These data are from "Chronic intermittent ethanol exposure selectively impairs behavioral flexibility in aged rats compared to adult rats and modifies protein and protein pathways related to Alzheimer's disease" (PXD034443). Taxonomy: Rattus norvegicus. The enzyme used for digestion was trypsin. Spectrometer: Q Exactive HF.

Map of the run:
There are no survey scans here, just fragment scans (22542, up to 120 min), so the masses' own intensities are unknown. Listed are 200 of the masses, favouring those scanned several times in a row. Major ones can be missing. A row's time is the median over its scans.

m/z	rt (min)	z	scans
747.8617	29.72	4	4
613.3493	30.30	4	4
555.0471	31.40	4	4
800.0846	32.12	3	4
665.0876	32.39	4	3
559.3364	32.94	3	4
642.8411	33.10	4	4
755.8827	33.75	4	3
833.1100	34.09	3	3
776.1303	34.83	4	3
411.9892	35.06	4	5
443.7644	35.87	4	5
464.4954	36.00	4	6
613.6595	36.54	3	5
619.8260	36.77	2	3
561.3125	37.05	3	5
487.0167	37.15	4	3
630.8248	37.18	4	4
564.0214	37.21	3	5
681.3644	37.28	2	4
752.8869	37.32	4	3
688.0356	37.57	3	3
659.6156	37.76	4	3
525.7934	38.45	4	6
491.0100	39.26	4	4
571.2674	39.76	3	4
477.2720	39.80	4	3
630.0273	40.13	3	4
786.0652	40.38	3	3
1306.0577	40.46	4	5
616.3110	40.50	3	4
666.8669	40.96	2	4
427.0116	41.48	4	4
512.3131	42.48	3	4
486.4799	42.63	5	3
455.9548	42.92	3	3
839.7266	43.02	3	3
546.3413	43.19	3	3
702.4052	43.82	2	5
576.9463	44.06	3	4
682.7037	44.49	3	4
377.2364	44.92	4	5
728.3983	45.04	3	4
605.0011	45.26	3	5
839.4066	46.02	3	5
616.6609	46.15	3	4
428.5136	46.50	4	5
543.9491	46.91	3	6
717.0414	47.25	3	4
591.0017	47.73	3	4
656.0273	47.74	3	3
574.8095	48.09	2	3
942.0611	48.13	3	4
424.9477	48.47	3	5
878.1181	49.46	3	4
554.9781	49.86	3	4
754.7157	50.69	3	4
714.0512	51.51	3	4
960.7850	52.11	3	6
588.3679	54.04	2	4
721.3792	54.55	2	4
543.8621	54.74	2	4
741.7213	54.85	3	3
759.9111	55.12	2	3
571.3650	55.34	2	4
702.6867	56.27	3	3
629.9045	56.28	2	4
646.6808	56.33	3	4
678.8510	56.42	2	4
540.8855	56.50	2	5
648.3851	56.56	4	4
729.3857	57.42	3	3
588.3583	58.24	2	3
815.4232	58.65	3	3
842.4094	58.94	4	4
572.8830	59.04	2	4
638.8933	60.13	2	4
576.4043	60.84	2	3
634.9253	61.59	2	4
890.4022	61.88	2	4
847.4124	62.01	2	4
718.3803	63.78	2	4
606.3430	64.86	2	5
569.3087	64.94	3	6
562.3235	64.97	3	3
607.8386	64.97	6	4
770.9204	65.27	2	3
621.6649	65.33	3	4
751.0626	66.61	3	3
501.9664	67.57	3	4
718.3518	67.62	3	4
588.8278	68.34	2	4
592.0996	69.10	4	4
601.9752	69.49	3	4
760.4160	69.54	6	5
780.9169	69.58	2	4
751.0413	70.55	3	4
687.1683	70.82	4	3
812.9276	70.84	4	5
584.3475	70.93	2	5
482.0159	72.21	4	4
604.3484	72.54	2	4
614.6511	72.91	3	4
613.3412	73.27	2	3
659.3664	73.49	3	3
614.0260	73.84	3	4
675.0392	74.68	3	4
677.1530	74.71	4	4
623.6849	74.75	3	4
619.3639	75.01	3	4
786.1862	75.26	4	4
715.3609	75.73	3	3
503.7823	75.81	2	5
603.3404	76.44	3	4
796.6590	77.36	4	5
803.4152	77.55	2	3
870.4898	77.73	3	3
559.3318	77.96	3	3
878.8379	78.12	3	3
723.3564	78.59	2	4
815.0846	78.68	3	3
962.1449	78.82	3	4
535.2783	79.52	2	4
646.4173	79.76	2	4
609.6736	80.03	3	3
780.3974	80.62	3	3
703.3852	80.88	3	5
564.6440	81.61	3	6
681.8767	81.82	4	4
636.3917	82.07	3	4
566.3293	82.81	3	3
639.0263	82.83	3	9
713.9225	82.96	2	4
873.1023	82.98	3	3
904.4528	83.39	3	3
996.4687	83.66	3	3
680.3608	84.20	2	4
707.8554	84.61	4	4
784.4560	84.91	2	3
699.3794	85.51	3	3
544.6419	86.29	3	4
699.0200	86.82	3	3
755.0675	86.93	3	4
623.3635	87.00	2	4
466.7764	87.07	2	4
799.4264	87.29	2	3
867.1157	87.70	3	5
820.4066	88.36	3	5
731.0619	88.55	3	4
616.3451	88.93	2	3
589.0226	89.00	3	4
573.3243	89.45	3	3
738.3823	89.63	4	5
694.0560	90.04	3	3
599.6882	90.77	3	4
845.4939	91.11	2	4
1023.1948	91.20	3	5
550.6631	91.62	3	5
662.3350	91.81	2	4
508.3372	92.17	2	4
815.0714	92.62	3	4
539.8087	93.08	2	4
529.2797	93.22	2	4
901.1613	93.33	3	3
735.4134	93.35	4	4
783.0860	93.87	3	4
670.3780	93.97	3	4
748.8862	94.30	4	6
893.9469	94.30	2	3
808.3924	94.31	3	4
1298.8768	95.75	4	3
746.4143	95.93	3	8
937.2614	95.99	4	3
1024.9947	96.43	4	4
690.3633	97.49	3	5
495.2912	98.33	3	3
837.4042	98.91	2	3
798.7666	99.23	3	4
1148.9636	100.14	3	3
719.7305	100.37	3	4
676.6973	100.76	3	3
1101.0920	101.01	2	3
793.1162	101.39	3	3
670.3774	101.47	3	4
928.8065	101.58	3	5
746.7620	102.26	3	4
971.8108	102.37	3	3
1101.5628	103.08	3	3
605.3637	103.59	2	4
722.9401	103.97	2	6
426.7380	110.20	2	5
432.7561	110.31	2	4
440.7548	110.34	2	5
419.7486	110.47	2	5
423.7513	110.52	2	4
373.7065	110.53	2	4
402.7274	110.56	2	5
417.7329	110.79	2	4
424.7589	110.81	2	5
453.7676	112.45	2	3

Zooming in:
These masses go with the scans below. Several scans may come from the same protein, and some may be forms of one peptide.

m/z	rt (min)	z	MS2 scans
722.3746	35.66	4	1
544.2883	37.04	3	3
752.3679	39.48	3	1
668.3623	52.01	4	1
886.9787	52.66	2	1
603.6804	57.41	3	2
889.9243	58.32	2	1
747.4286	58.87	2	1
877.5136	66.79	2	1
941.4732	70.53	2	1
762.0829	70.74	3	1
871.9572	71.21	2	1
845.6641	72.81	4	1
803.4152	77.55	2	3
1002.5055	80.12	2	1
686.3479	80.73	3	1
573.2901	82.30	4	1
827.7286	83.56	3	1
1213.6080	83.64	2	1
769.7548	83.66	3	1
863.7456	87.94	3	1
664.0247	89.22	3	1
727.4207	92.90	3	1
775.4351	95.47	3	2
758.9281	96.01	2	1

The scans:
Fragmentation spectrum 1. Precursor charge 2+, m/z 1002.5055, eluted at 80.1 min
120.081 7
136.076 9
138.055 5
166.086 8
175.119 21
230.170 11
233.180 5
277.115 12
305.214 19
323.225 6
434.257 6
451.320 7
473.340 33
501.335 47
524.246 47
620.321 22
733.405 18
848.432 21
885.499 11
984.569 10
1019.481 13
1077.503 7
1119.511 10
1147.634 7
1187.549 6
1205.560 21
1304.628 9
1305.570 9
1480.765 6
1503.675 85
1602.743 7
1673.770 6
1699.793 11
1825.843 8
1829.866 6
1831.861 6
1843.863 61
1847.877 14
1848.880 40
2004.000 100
Assigned peaks: parent at 2004.00, y13 at 1503.68, b2 at 501.34, y4 at 524.25, a2 at 473.34, y1 at 175.12, intact tag at 305.21, b6 at 885.50, b7 at 984.57, y9 at 1119.51, immonium Y at 136.08, y11 at 1305.57, y14 at 1602.74, b8 at 1147.63, immonium F at 120.08, b11 at 1480.77
Putative peptide: [+304.2071]-PVPTGEVYFADSFDR (confidence 0.99)

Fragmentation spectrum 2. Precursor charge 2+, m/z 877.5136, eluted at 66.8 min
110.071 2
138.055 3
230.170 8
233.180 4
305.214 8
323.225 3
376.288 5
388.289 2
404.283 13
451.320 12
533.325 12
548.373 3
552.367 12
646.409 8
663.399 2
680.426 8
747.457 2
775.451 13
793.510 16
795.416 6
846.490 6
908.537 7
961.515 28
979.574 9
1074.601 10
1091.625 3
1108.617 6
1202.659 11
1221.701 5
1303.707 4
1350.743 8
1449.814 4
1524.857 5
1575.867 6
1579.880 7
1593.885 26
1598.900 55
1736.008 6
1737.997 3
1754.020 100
Assigned peaks: parent at 1754.02, b6 at 961.52, y4 at 793.51, b1 at 404.28, b4 at 775.45, y2 at 552.37, y1 at 451.32, b2 at 533.33, b8 at 1202.66, b7 at 1074.60, y6 at 979.57, y9 at 1350.74, y3 at 680.43, b3 at 646.41, intact tag at 305.21, y5 at 908.54, b5 at 846.49, y7 at 1108.62, a1 at 376.29, y8 at 1221.70, b9 at 1303.71, y3-NH3 at 663.40, a4 at 747.46
Putative peptide: [+304.2071]-VELEADLQTK[+304.2071] (confidence 0.99)

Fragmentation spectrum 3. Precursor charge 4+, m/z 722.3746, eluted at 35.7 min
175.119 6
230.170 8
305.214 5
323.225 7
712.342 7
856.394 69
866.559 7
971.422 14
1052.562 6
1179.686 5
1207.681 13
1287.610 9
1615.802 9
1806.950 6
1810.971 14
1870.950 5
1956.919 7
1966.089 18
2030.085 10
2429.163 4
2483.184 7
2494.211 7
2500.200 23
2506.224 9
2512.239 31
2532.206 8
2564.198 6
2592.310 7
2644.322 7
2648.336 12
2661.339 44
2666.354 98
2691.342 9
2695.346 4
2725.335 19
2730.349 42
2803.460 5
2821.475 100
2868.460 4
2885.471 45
Assigned peaks: y7 at 856.39, y8 at 971.42, b5 at 1207.68, y11-CH4SO at 1615.80, b2 at 866.56, y5 at 712.34, y14-CH4SO at 1956.92, y1 at 175.12, a5 at 1179.69, intact tag at 305.21, b15-NH3 at 2695.35
Putative peptide: [+304.2071]-EK[+304.2071]PEDM[+15.9949]K[+304.2071]EN[+0.9840]GSPYNYR (confidence 0.90)

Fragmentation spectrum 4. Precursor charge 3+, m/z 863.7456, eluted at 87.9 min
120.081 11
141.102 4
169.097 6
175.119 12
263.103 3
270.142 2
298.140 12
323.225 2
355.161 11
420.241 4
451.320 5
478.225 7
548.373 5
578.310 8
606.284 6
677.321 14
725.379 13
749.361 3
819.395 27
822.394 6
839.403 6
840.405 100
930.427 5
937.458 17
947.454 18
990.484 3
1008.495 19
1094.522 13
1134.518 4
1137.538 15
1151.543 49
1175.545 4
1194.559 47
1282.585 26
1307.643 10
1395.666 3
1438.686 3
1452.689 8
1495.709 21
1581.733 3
Assigned peaks: b5 at 840.41, y11 at 1151.54, b9 at 1194.56, y8 at 819.40, y12 at 1282.59, b12 at 1495.71, b7 at 1008.50, y9 at 947.45, b6 at 937.46, b8 at 1137.54, y6 at 677.32, y10 at 1094.52, b4 at 725.38, y1 at 175.12, internal-PAE at 298.14, immonium F at 120.08, internal-PAEG at 355.16, b10 at 1307.64, y14 at 1452.69, b3 at 578.31, y4 at 478.23, internal-PA at 169.10, y5 at 606.28, b5-H2O at 822.39, y9-NH3 at 930.43, y11-NH3 at 1134.52, internal-PA-CO at 141.10, b1 at 420.24, b7-H2O at 990.48, b11 at 1438.69, y13 at 1395.67, internal-FD at 263.10, y15 at 1581.73
Putative peptide: [+304.2071]-DGTFDPAEGLMGFQAAAQSTDR (confidence 0.99)

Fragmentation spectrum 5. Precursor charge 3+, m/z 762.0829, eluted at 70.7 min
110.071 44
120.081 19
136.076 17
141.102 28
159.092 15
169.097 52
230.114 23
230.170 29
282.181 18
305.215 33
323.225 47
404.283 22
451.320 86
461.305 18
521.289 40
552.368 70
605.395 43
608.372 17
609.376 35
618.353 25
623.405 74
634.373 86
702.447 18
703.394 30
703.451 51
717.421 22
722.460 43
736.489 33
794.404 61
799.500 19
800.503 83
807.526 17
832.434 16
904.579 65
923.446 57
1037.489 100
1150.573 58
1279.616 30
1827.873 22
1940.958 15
Assigned peaks: b6 at 1037.49, b3 at 634.37, y1 at 451.32, y3 at 623.41, y2 at 552.37, y6 at 904.58, b4 at 794.40, b7 at 1150.57, b5 at 923.45, internal-PA at 169.10, y3-H2O at 605.40, b2 at 521.29, y4 at 736.49, intact tag at 305.22, b8 at 1279.62, internal-PA-CO at 141.10, internal-PAL at 282.18, y5 at 807.53
Putative peptide: [+304.2071]-SELC[+57.0215]ENLETPALATK[+304.2071] (confidence 0.99)

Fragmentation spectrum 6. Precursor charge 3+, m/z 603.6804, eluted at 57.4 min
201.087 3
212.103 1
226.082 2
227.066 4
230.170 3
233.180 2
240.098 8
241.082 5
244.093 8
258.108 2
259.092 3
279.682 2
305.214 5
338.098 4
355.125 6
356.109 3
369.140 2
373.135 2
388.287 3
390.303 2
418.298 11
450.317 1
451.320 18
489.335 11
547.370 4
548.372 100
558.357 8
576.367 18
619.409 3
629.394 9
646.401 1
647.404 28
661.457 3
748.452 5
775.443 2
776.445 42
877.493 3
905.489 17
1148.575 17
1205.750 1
Assigned peaks: y2 at 548.37, b5 at 776.45, b4 at 647.40, y1 at 451.32, b3 at 576.37, b8 at 1148.58, b6 at 905.49, b2 at 489.34, b1 at 418.30, b4-H2O at 629.39, internal-EQ-H2O at 240.10, b3-H2O at 558.36, internal-QD at 244.09, internal-EQD-H2O at 355.13, intact tag at 305.21, internal-EE-H2O at 241.08, a5 at 748.45, a4 at 619.41, y3 at 661.46, internal-EE at 259.09, a6 at 877.49, internal-AE at 201.09, internal-EQD at 373.14, a1 at 390.30, internal-EQ at 258.11
Putative peptide: [+304.2071]-LASAEEQDLPK[+304.2071] (confidence 0.99)

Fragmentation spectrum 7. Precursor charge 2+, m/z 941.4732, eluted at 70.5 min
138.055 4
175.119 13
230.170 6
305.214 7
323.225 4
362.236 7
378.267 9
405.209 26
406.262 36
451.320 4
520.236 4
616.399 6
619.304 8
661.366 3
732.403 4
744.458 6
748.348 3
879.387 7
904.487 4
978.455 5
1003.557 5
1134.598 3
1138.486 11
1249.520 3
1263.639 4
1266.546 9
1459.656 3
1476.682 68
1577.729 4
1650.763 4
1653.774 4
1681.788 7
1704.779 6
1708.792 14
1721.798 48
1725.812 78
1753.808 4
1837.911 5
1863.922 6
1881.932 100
Assigned peaks: parent at 1881.93, y12 at 1476.68, b1 at 406.26, y3 at 405.21, y1 at 175.12, y9 at 1138.49, a1 at 378.27, y10 at 1266.55, y5 at 619.30, intact tag at 305.21, y7 at 879.39, b4 at 744.46, b3 at 616.40, b6 at 1003.56, y8 at 978.46, b5 at 904.49, b8 at 1263.64, y4 at 520.24, y10-NH3 at 1249.52, y12-NH3 at 1459.66, b7 at 1134.60, y6 at 748.35
Putative peptide: [+304.2071]-TPLQC[+57.0215]VMEVDTER (confidence 0.99)

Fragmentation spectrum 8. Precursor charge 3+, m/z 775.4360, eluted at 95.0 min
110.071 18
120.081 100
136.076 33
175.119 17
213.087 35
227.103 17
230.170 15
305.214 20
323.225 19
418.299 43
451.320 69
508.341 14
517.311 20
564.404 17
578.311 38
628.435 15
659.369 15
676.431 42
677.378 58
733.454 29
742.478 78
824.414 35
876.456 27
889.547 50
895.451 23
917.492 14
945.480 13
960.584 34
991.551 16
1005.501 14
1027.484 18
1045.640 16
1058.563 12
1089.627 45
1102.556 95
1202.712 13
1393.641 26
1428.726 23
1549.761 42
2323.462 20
Assigned peaks: immonium F at 120.08, b5 at 742.48, y1 at 451.32, b6 at 889.55, b8 at 1089.63, b1 at 418.30, y3 at 676.43, b7 at 960.58, y4 at 733.45, intact tag at 305.21, y7 at 991.55, b3 at 628.44, b9 at 1202.71
Putative peptide: [+304.2071]-LPLGGFAELMGSNGPQK[+304.2071] (confidence 0.99)

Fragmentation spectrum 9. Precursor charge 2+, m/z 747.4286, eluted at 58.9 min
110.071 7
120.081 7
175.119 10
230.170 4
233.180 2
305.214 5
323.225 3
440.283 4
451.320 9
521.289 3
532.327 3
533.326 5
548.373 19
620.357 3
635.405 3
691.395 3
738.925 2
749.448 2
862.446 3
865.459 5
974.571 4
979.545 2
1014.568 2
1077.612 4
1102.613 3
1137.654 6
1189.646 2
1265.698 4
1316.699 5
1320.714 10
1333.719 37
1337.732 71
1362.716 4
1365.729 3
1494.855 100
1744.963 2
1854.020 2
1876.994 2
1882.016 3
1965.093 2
Assigned peaks: y1 at 175.12, b6 at 865.46, intact tag at 305.21, b8 at 1077.61, b4 at 691.40, b3 at 620.36, b2 at 521.29, y10 at 1102.61
Putative peptide: [+304.2071]-SEVASSLVLER (confidence 0.90)

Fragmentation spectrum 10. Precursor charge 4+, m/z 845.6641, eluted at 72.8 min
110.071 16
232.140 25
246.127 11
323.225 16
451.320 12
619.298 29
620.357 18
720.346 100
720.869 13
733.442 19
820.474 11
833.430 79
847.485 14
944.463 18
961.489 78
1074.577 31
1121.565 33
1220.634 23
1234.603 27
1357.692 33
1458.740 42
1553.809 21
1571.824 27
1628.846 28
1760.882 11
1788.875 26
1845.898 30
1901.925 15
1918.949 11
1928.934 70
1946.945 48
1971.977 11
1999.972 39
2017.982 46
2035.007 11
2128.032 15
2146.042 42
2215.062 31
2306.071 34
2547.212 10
Assigned peaks: y6 at 720.35, y7 at 833.43, y8 at 961.49, b16-H2O at 1928.93, b16 at 1946.95, b17 at 2017.98, b11 at 1458.74, b18 at 2146.04, b17-H2O at 1999.97, b19 at 2306.07, b10 at 1357.69, b8 at 1121.57, y9 at 1074.58, b15 at 1845.90, y5 at 619.30, b13 at 1628.85, y10 at 1234.60, b12 at 1571.82, b14 at 1788.88, y2 at 232.14, b9 at 1220.63, b12-H2O at 1553.81, b4 at 733.44, b3 at 620.36, y8-NH3 at 944.46, immonium H at 110.07, b18-H2O at 2128.03, b11-H2O++ at 720.87, b5 at 820.47, a16 at 1918.95, a14 at 1760.88, b21 at 2547.21
Putative peptide: [+304.2071]-DLSLSEGDVHTLGC[+57.0215]GTAQC[+57.0215]LQITC[+57.0215]QVGR (confidence 0.99)

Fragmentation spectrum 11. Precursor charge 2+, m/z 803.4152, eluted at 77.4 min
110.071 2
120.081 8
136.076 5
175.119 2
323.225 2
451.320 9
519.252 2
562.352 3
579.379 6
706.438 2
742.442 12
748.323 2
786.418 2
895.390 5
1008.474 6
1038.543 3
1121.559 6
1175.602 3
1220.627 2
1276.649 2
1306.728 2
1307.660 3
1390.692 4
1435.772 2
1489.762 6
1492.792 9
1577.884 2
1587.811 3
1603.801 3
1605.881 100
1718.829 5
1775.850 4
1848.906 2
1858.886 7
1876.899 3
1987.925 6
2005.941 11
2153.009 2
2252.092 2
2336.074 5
Assigned peaks: immonium F at 120.08, y10 at 1121.56, y9 at 1008.47, y8 at 895.39, y12 at 1307.66, y1 at 175.12, y5 at 519.25, y7 at 748.32, y11 at 1220.63
Putative peptide: QGLSVLLFNDGTEGR (confidence 0.90)

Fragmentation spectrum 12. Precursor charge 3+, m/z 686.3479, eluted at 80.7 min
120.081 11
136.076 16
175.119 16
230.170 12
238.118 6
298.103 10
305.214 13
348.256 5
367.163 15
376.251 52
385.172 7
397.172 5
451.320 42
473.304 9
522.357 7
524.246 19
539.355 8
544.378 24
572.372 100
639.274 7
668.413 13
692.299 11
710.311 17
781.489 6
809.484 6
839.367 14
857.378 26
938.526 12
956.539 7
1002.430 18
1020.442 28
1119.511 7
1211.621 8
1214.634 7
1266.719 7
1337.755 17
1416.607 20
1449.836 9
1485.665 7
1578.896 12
Assigned peaks: -
Putative peptide: none found

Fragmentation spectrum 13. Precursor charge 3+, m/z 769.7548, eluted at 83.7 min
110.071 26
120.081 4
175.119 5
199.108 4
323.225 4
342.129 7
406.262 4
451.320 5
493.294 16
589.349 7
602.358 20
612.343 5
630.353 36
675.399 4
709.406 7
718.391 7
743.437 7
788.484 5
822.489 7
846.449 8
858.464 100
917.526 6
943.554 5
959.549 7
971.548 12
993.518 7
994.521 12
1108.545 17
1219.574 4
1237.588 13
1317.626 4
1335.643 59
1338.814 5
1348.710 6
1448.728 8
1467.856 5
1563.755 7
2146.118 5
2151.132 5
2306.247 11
Assigned peaks: immonium H at 110.07, y4 at 822.49, y5 at 959.55, y3 at 709.41, b5 at 917.53, b9 at 1348.71, b4 at 788.48, y1 at 451.32, b3 at 675.40
Putative peptide: [+304.2071]-IQELEC[+57.0215]TVAHLEEK[+304.2071] (confidence 0.99)

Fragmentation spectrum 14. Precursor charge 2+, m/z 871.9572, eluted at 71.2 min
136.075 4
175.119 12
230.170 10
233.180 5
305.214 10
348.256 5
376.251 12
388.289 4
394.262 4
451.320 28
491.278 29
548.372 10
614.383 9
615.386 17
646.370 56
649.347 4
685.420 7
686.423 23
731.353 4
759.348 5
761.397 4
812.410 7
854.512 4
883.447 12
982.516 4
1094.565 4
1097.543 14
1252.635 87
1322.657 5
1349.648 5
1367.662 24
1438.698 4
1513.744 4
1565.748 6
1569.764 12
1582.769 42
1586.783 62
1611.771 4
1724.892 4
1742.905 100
Assigned peaks: parent at 1742.91, y10 at 1252.64, y5 at 646.37, b2 at 491.28, b7 at 1097.54, y1 at 175.12, intact tag at 305.21, b6 at 982.52, y6 at 761.40, immonium Y at 136.08
Putative peptide: [+304.2071]-GEYISQDMVQIR (confidence 0.25); else [+304.2071]-GYEISQDMVQIR (confidence 0.25)
These differ by one swap of neighbours.

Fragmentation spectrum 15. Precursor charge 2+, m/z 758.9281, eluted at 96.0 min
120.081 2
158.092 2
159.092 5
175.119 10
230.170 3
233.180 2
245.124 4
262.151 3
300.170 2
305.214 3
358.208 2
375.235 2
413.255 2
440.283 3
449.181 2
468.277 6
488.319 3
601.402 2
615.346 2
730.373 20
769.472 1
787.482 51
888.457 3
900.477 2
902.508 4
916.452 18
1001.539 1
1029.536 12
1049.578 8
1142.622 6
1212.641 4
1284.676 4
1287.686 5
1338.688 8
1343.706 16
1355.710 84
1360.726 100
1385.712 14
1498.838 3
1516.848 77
Assigned peaks: parent at 1516.85, y6 at 787.48, b3 at 730.37, b4 at 916.45, b5 at 1029.54, y1 at 175.12, y8 at 1049.58, b6 at 1142.62, b1 at 468.28, immonium W at 159.09, y7 at 902.51, y2-NH3 at 245.12, y2 at 262.15, y4 at 488.32, a1 at 440.28, a4 at 888.46, intact tag at 305.21, y3 at 375.24, y5 at 601.40, y1-NH3 at 158.09, immonium F at 120.08, b2 at 615.35, y3-NH3 at 358.21, internal-FDW at 449.18, internal-WIL at 413.26, a5 at 1001.54, y6-H2O at 769.47
Putative peptide: [+304.2071]-YFDWILISR (confidence 0.99)

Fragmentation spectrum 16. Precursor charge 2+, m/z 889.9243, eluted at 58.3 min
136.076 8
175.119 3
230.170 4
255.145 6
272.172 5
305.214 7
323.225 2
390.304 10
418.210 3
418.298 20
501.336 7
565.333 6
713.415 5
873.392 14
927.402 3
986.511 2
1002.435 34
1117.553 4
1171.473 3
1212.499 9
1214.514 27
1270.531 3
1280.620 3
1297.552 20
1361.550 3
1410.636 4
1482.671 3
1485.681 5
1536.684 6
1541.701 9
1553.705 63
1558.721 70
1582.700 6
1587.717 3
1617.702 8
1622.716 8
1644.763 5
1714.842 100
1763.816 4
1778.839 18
Assigned peaks: y8 at 1002.44, y10 at 1214.51, y11-CH4SO at 1297.55, b1 at 418.30, parent at 1778.84, y7 at 873.39, a1 at 390.30, immonium Y at 136.08, intact tag at 305.21, b2-CH4SO at 501.34, y2-NH3 at 255.15, b2 at 565.33, b4-CH4SO at 713.42, y2 at 272.17, b8-CH4SO at 1117.55, b9-CH4SO at 1280.62, y3-NH3 at 418.21, y1 at 175.12, y11 at 1361.55, b7-CH4SO at 986.51
Putative peptide: [+304.2071]-LM[+15.9949]PDEGSMYYPR (confidence 0.99)

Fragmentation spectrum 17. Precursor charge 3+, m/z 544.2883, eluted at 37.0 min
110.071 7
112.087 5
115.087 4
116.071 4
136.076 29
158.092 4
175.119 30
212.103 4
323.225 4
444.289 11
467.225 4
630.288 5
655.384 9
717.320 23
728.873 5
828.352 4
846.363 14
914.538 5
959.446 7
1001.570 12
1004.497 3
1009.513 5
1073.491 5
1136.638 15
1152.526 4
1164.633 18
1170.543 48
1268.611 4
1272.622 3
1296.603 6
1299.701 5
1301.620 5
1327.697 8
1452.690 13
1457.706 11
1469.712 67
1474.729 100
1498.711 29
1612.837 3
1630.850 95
Assigned peaks: parent at 1630.85, y9 at 1170.54, y1 at 175.12, immonium Y at 136.08, y5 at 717.32, b7 at 1164.63, a7 at 1136.64, y6 at 846.36, b6 at 1001.57, b3-NH3 at 655.38, b8 at 1327.70, y7 at 959.45, immonium R-NH3 at 112.09, a8 at 1299.70, b9++ at 728.87, y4 at 630.29, y8 at 1073.49, b5 at 914.54, y3 at 467.23, y1-NH3 at 158.09, y6-H2O at 828.35, y9-H2O at 1152.53
Putative peptide: [+304.2071]-RPNLESYYER (confidence 0.99)

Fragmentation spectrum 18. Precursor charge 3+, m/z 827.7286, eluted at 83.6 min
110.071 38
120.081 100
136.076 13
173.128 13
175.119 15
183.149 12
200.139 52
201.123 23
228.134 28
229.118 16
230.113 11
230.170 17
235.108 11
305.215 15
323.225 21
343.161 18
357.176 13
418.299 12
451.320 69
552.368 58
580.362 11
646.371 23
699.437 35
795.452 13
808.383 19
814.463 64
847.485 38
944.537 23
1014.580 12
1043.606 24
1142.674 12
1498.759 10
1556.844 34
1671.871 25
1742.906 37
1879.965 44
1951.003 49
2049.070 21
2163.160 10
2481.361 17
Assigned peaks: immonium F at 120.08, y1 at 451.32, y4 at 814.46, y2 at 552.37, a2 at 200.14, y3 at 699.44, b2 at 228.13, internal-SI at 201.12, b3 at 343.16, internal-ID at 229.12, intact tag at 305.22, internal-SI-CO at 173.13, y6 at 1014.58, internal-FS at 235.11
Putative peptide: NIDADGQGFC[+57.0215]QGGFSIDFTK[+304.2071] (confidence 0.90)

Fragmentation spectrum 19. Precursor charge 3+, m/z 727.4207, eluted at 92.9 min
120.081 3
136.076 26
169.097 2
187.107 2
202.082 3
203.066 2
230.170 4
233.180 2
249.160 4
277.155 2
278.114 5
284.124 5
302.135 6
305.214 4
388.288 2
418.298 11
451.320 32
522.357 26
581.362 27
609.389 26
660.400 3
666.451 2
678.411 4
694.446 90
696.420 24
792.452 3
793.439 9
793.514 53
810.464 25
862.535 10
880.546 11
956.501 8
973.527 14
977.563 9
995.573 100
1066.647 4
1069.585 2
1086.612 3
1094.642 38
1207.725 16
Assigned peaks: b6 at 995.57, b3 at 694.45, b4 at 793.51, b7 at 1094.64, y1 at 451.32, b2 at 581.36, y3 at 609.39, immonium Y at 136.08, y2 at 522.36, y5 at 810.46, y4 at 696.42, b8 at 1207.73, y6 at 973.53, b5 at 880.55, b1 at 418.30, b5-H2O at 862.54, y5-NH3 at 793.44, b6-H2O at 977.56, y6-NH3 at 956.50, internal-VSD at 302.14, internal-YN at 278.11, internal-VSD-H2O at 284.12, y4-H2O at 678.41, a7 at 1066.65, intact tag at 305.21, internal-YL-CO at 249.16, internal-NS at 202.08, y7 at 1086.61, y5-H2O at 792.45, internal-VS at 187.11, a3 at 666.45, internal-SD at 203.07, y7-NH3 at 1069.59, internal-YL at 277.16, internal-VS-H2O at 169.10
Putative peptide: [+304.2071]-LYLVSDVLYNSSAK[+304.2071] (confidence 0.99)

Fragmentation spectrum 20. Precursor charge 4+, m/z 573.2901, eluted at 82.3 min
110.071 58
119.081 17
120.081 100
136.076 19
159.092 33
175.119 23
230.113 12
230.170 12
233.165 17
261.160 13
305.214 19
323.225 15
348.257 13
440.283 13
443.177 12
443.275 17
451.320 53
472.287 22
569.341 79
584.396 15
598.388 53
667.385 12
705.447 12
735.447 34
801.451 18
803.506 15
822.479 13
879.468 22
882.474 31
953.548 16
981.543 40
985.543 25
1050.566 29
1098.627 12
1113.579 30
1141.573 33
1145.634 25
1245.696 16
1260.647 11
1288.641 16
Assigned peaks: immonium F at 120.08, immonium H at 110.07, y2 at 598.39, y1 at 451.32, y3 at 735.45, y5 at 985.54, intact tag at 305.21, immonium Y at 136.08, y7 at 1245.70, y4 at 822.48, b2 at 230.11, y6 at 1098.63, internal-PTDE at 443.18
Putative peptide: TQPTDEEMLFIYSHFK[+304.2071] (confidence 0.99)

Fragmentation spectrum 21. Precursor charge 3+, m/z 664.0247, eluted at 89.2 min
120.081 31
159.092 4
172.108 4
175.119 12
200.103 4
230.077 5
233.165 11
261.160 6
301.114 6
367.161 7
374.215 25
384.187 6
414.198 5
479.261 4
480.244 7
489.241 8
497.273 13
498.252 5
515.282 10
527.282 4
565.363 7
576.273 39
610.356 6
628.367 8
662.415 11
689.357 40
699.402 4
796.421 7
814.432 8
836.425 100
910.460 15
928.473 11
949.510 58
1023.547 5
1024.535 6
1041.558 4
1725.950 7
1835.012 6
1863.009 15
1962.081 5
Assigned peaks: y7 at 836.43, y8 at 949.51, y6 at 689.36, y5 at 576.27, immonium F at 120.08, y3 at 374.22, b9-H2O at 910.46, b5-H2O at 497.27, y1 at 175.12, b9 at 928.47, internal-IF-CO at 233.17, b5 at 515.28, b6 at 628.37, b8 at 814.43, y4 at 489.24, b8-H2O at 796.42, b6-H2O at 610.36, internal-IF at 261.16, internal-ADN at 301.11, b10-NH3 at 1024.54, b4-H2O at 384.19, b10-H2O at 1023.55, internal-DN at 230.08, b5-NH3 at 498.25, internal-IADN at 414.20, b2 at 200.10, b10 at 1041.56, b7 at 699.40, a2 at 172.11
Putative peptide: QATTIIADNIIFLSDQAR (confidence 0.99)

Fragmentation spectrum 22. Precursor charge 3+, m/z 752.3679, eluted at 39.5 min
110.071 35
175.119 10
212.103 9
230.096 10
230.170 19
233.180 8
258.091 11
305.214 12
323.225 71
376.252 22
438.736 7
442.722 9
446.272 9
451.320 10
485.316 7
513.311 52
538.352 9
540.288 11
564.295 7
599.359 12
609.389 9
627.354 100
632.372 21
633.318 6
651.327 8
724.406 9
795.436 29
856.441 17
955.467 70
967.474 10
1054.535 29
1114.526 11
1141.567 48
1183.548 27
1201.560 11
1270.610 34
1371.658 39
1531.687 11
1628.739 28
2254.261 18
Assigned peaks: b3 at 627.35, y8 at 955.47, b2 at 513.31, y10 at 1141.57, y12 at 1371.66, immonium H at 110.07, y11 at 1270.61, y9 at 1054.54, y7 at 795.44, y14 at 1628.74, b8-H2O at 1183.55, b1 at 376.25, y6 at 632.37, intact tag at 305.21, a3 at 599.36, internal-PC[+57.0215] at 258.09, b8 at 1201.56, y13 at 1531.69, b7 at 1114.53, y1 at 175.12, b6-H2O at 967.47, internal-PC[+57.0215]-CO at 230.10, b5++ at 442.72, y4 at 446.27, internal-NP at 212.10, b4 at 724.41, a2 at 485.32
Putative peptide: [+304.2071]-AHNPC[+57.0215]TESVC[+57.0215]YSVAVTR (confidence 0.99)

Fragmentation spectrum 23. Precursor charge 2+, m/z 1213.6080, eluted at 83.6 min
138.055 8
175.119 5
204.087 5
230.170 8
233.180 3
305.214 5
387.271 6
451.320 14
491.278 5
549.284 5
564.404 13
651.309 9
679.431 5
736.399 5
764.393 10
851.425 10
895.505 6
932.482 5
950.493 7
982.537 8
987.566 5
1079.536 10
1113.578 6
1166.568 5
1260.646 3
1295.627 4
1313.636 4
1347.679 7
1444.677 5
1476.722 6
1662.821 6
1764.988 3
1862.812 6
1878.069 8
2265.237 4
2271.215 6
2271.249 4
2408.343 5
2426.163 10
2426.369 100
Assigned peaks: y1 at 451.32, y2 at 564.40, b7 at 1079.54, b4 at 764.39, b5 at 851.43, b3 at 651.31, y6 at 982.54, y9 at 1347.68, b6 at 950.49, b14 at 1862.81, y7 at 1113.58, y5 at 895.51, y10 at 1476.72, y12 at 1662.82, y3 at 679.43, a4 at 736.40, b8 at 1166.57, intact tag at 305.21, b2 at 491.28, b10 at 1444.68, b6-H2O at 932.48, b9-H2O at 1295.63, b9 at 1313.64, y8 at 1260.65
Putative peptide: [+304.2071]-GEC[+57.0215]ISVESFMSSEDIK[+304.2071] (confidence 0.99)

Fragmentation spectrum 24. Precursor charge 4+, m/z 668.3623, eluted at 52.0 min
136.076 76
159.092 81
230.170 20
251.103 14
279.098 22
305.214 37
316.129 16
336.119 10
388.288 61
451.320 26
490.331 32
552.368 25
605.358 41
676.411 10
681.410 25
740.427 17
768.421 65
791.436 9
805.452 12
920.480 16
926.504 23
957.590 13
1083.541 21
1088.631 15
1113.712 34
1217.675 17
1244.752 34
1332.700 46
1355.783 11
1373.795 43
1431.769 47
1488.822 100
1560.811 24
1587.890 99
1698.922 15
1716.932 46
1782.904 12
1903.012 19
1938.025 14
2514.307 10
Assigned peaks: y7 at 1488.82, y8 at 1587.89, immonium W at 159.09, immonium Y at 136.08, b4 at 768.42, y9 at 1716.93, y6 at 1373.80, internal-DGK[+304.2071] at 605.36, intact tag at 305.21, y5 at 1244.75, y4 at 1113.71, internal-GK[+304.2071] at 490.33, y1 at 451.32, y3 at 681.41, y2 at 552.37, b2 at 279.10, b6 at 1083.54, y10 at 1903.01, a4 at 740.43, internal-WE at 316.13, y9-H2O at 1698.92, a2 at 251.10, internal-GK[+304.2071]WE at 805.45, y6-H2O at 1355.78, b3 at 336.12, internal-GK[+304.2071]W at 676.41, internal-DGK[+304.2071]W at 791.44
Putative peptide: YDGK[+304.2071]WEVDEMK[+304.2071]ETK[+304.2071] (confidence 0.99)

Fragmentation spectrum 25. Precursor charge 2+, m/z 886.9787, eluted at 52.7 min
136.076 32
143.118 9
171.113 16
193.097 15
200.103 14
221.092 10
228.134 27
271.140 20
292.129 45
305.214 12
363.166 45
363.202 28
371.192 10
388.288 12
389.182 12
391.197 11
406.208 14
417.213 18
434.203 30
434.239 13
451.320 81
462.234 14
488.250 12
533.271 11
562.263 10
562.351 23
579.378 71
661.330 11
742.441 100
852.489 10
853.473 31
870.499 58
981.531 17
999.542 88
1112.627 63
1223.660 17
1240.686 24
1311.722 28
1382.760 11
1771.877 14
Assigned peaks: y3 at 742.44, y5 at 999.54, y1 at 451.32, y2 at 579.38, y6 at 1112.63, y4 at 870.50, internal-QY at 292.13, internal-AGYA at 363.17, immonium Y at 136.08, y4-NH3 at 853.47, internal-YAAQ at 434.20, y8 at 1311.72, a4 at 363.20, b3 at 228.13, y7 at 1240.69, y2-NH3 at 562.35, internal-AAQ at 271.14, y7-NH3 at 1223.66, y5-H2O at 981.53, b2 at 171.11, internal-GY-CO at 193.10, b5 at 462.23, internal-AQ at 200.10, a5 at 434.24, intact tag at 305.21, b6 at 533.27, b4 at 391.20, y9 at 1382.76, b7 at 661.33, internal-QLE at 371.19, y4-H2O at 852.49, internal-GY at 221.09, a2 at 143.12
Putative peptide: VAGYAAQLEQYQK[+304.2071] (confidence 0.99)

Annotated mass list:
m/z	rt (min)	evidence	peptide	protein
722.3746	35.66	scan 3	[+304.2071]-EK[+304.2071]PEDM[+15.9949]K[+304.2071]EN[+0.9840]GSPYNYR	Sipa1l1
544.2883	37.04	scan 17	[+304.2071]-RPNLESYYER	Gdap1
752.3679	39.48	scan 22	[+304.2071]-AHNPC[+57.0215]TESVC[+57.0215]YSVAVTR	Sipa1l1
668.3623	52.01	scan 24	YDGK[+304.2071]WEVDEMK[+304.2071]ETK[+304.2071]	Canx
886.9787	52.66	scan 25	VAGYAAQLEQYQK[+304.2071]	Napa
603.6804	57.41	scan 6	[+304.2071]-LASAEEQDLPK[+304.2071]	Pgm3
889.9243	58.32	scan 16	[+304.2071]-LM[+15.9949]PDEGSMYYPR	Gdap1
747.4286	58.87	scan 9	[+304.2071]-SEVASSLVLER	Ssbp1
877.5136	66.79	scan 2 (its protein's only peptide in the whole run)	[+304.2071]-VELEADLQTK[+304.2071]	Rilpl1 (rests on one peptide)
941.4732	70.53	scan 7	[+304.2071]-TPLQC[+57.0215]VMEVDTER	Abcf2
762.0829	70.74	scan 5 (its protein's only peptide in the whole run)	[+304.2071]-SELC[+57.0215]ENLETPALATK[+304.2071]	Grm4 (rests on one peptide)
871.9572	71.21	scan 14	[+304.2071]-GEYISQDMVQIR (only a guess)	-
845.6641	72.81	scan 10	[+304.2071]-DLSLSEGDVHTLGC[+57.0215]GTAQC[+57.0215]LQITC[+57.0215]QVGR	Itgav
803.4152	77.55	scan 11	QGLSVLLFNDGTEGR	Pgm3
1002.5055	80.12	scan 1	[+304.2071]-PVPTGEVYFADSFDR	Canx
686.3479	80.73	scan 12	unknown	-
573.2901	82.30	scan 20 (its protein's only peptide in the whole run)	TQPTDEEMLFIYSHFK[+304.2071]	Dbi (rests on one peptide)
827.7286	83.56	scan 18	NIDADGQGFC[+57.0215]QGGFSIDFTK[+304.2071]	Itgav
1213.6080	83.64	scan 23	[+304.2071]-GEC[+57.0215]ISVESFMSSEDIK[+304.2071]	Sipa1l1
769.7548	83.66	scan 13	[+304.2071]-IQELEC[+57.0215]TVAHLEEK[+304.2071]	Kank4
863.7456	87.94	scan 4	[+304.2071]-DGTFDPAEGLMGFQAAAQSTDR	Kank4
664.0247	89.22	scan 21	QATTIIADNIIFLSDQAR	Ssbp1
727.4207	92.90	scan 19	[+304.2071]-LYLVSDVLYNSSAK[+304.2071]	U2surp
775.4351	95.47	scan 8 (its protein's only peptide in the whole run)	[+304.2071]-LPLGGFAELMGSNGPQK[+304.2071]	Wwp1 (rests on one peptide)
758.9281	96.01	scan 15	[+304.2071]-YFDWILISR	Sacm1l

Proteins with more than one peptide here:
- Scans 1 and 24: 2 peptides of Calnexin (Canx, P35565). These scans cover residues 64-78 and 101-114 of its 591 residues.
- Scans 3, 22 and 23: 3 peptides of Signal-induced proliferation-associated 1-like protein 1 (Sipa1l1, O35412). These scans cover residues 521-536, 780-796 and 960-975 of its 1822 residues.
- Scans 4 and 13: 2 peptides of KN motif and ankyrin repeat domains 4 (Kank4, D4A6X3). These scans cover residues 207-228 and 397-410 of its 1020 residues.
- Scans 6 and 11: 2 peptides of Phosphoacetylglucosamine mutase (Pgm3, A6I1U8). These scans cover residues 94-104 and 230-244 of its 552 residues.
- Scans 9 and 21: 2 peptides of Single-stranded DNA-binding protein, mitochondrial (Ssbp1, P28042). These scans cover residues 18-28 and 128-145 of its 151 residues.
- Scans 10 and 18: 2 peptides of Integrin subunit alpha V (Itgav, F1LZX9). These scans cover residues 176-195 and 886-913 of its 1043 residues.
- Scans 16 and 17: 2 peptides of Ganglioside-induced differentiation-associated protein 1 (Gdap1, D4A5X7). These scans cover residues 173-184 and 337-346 of its 422 residues.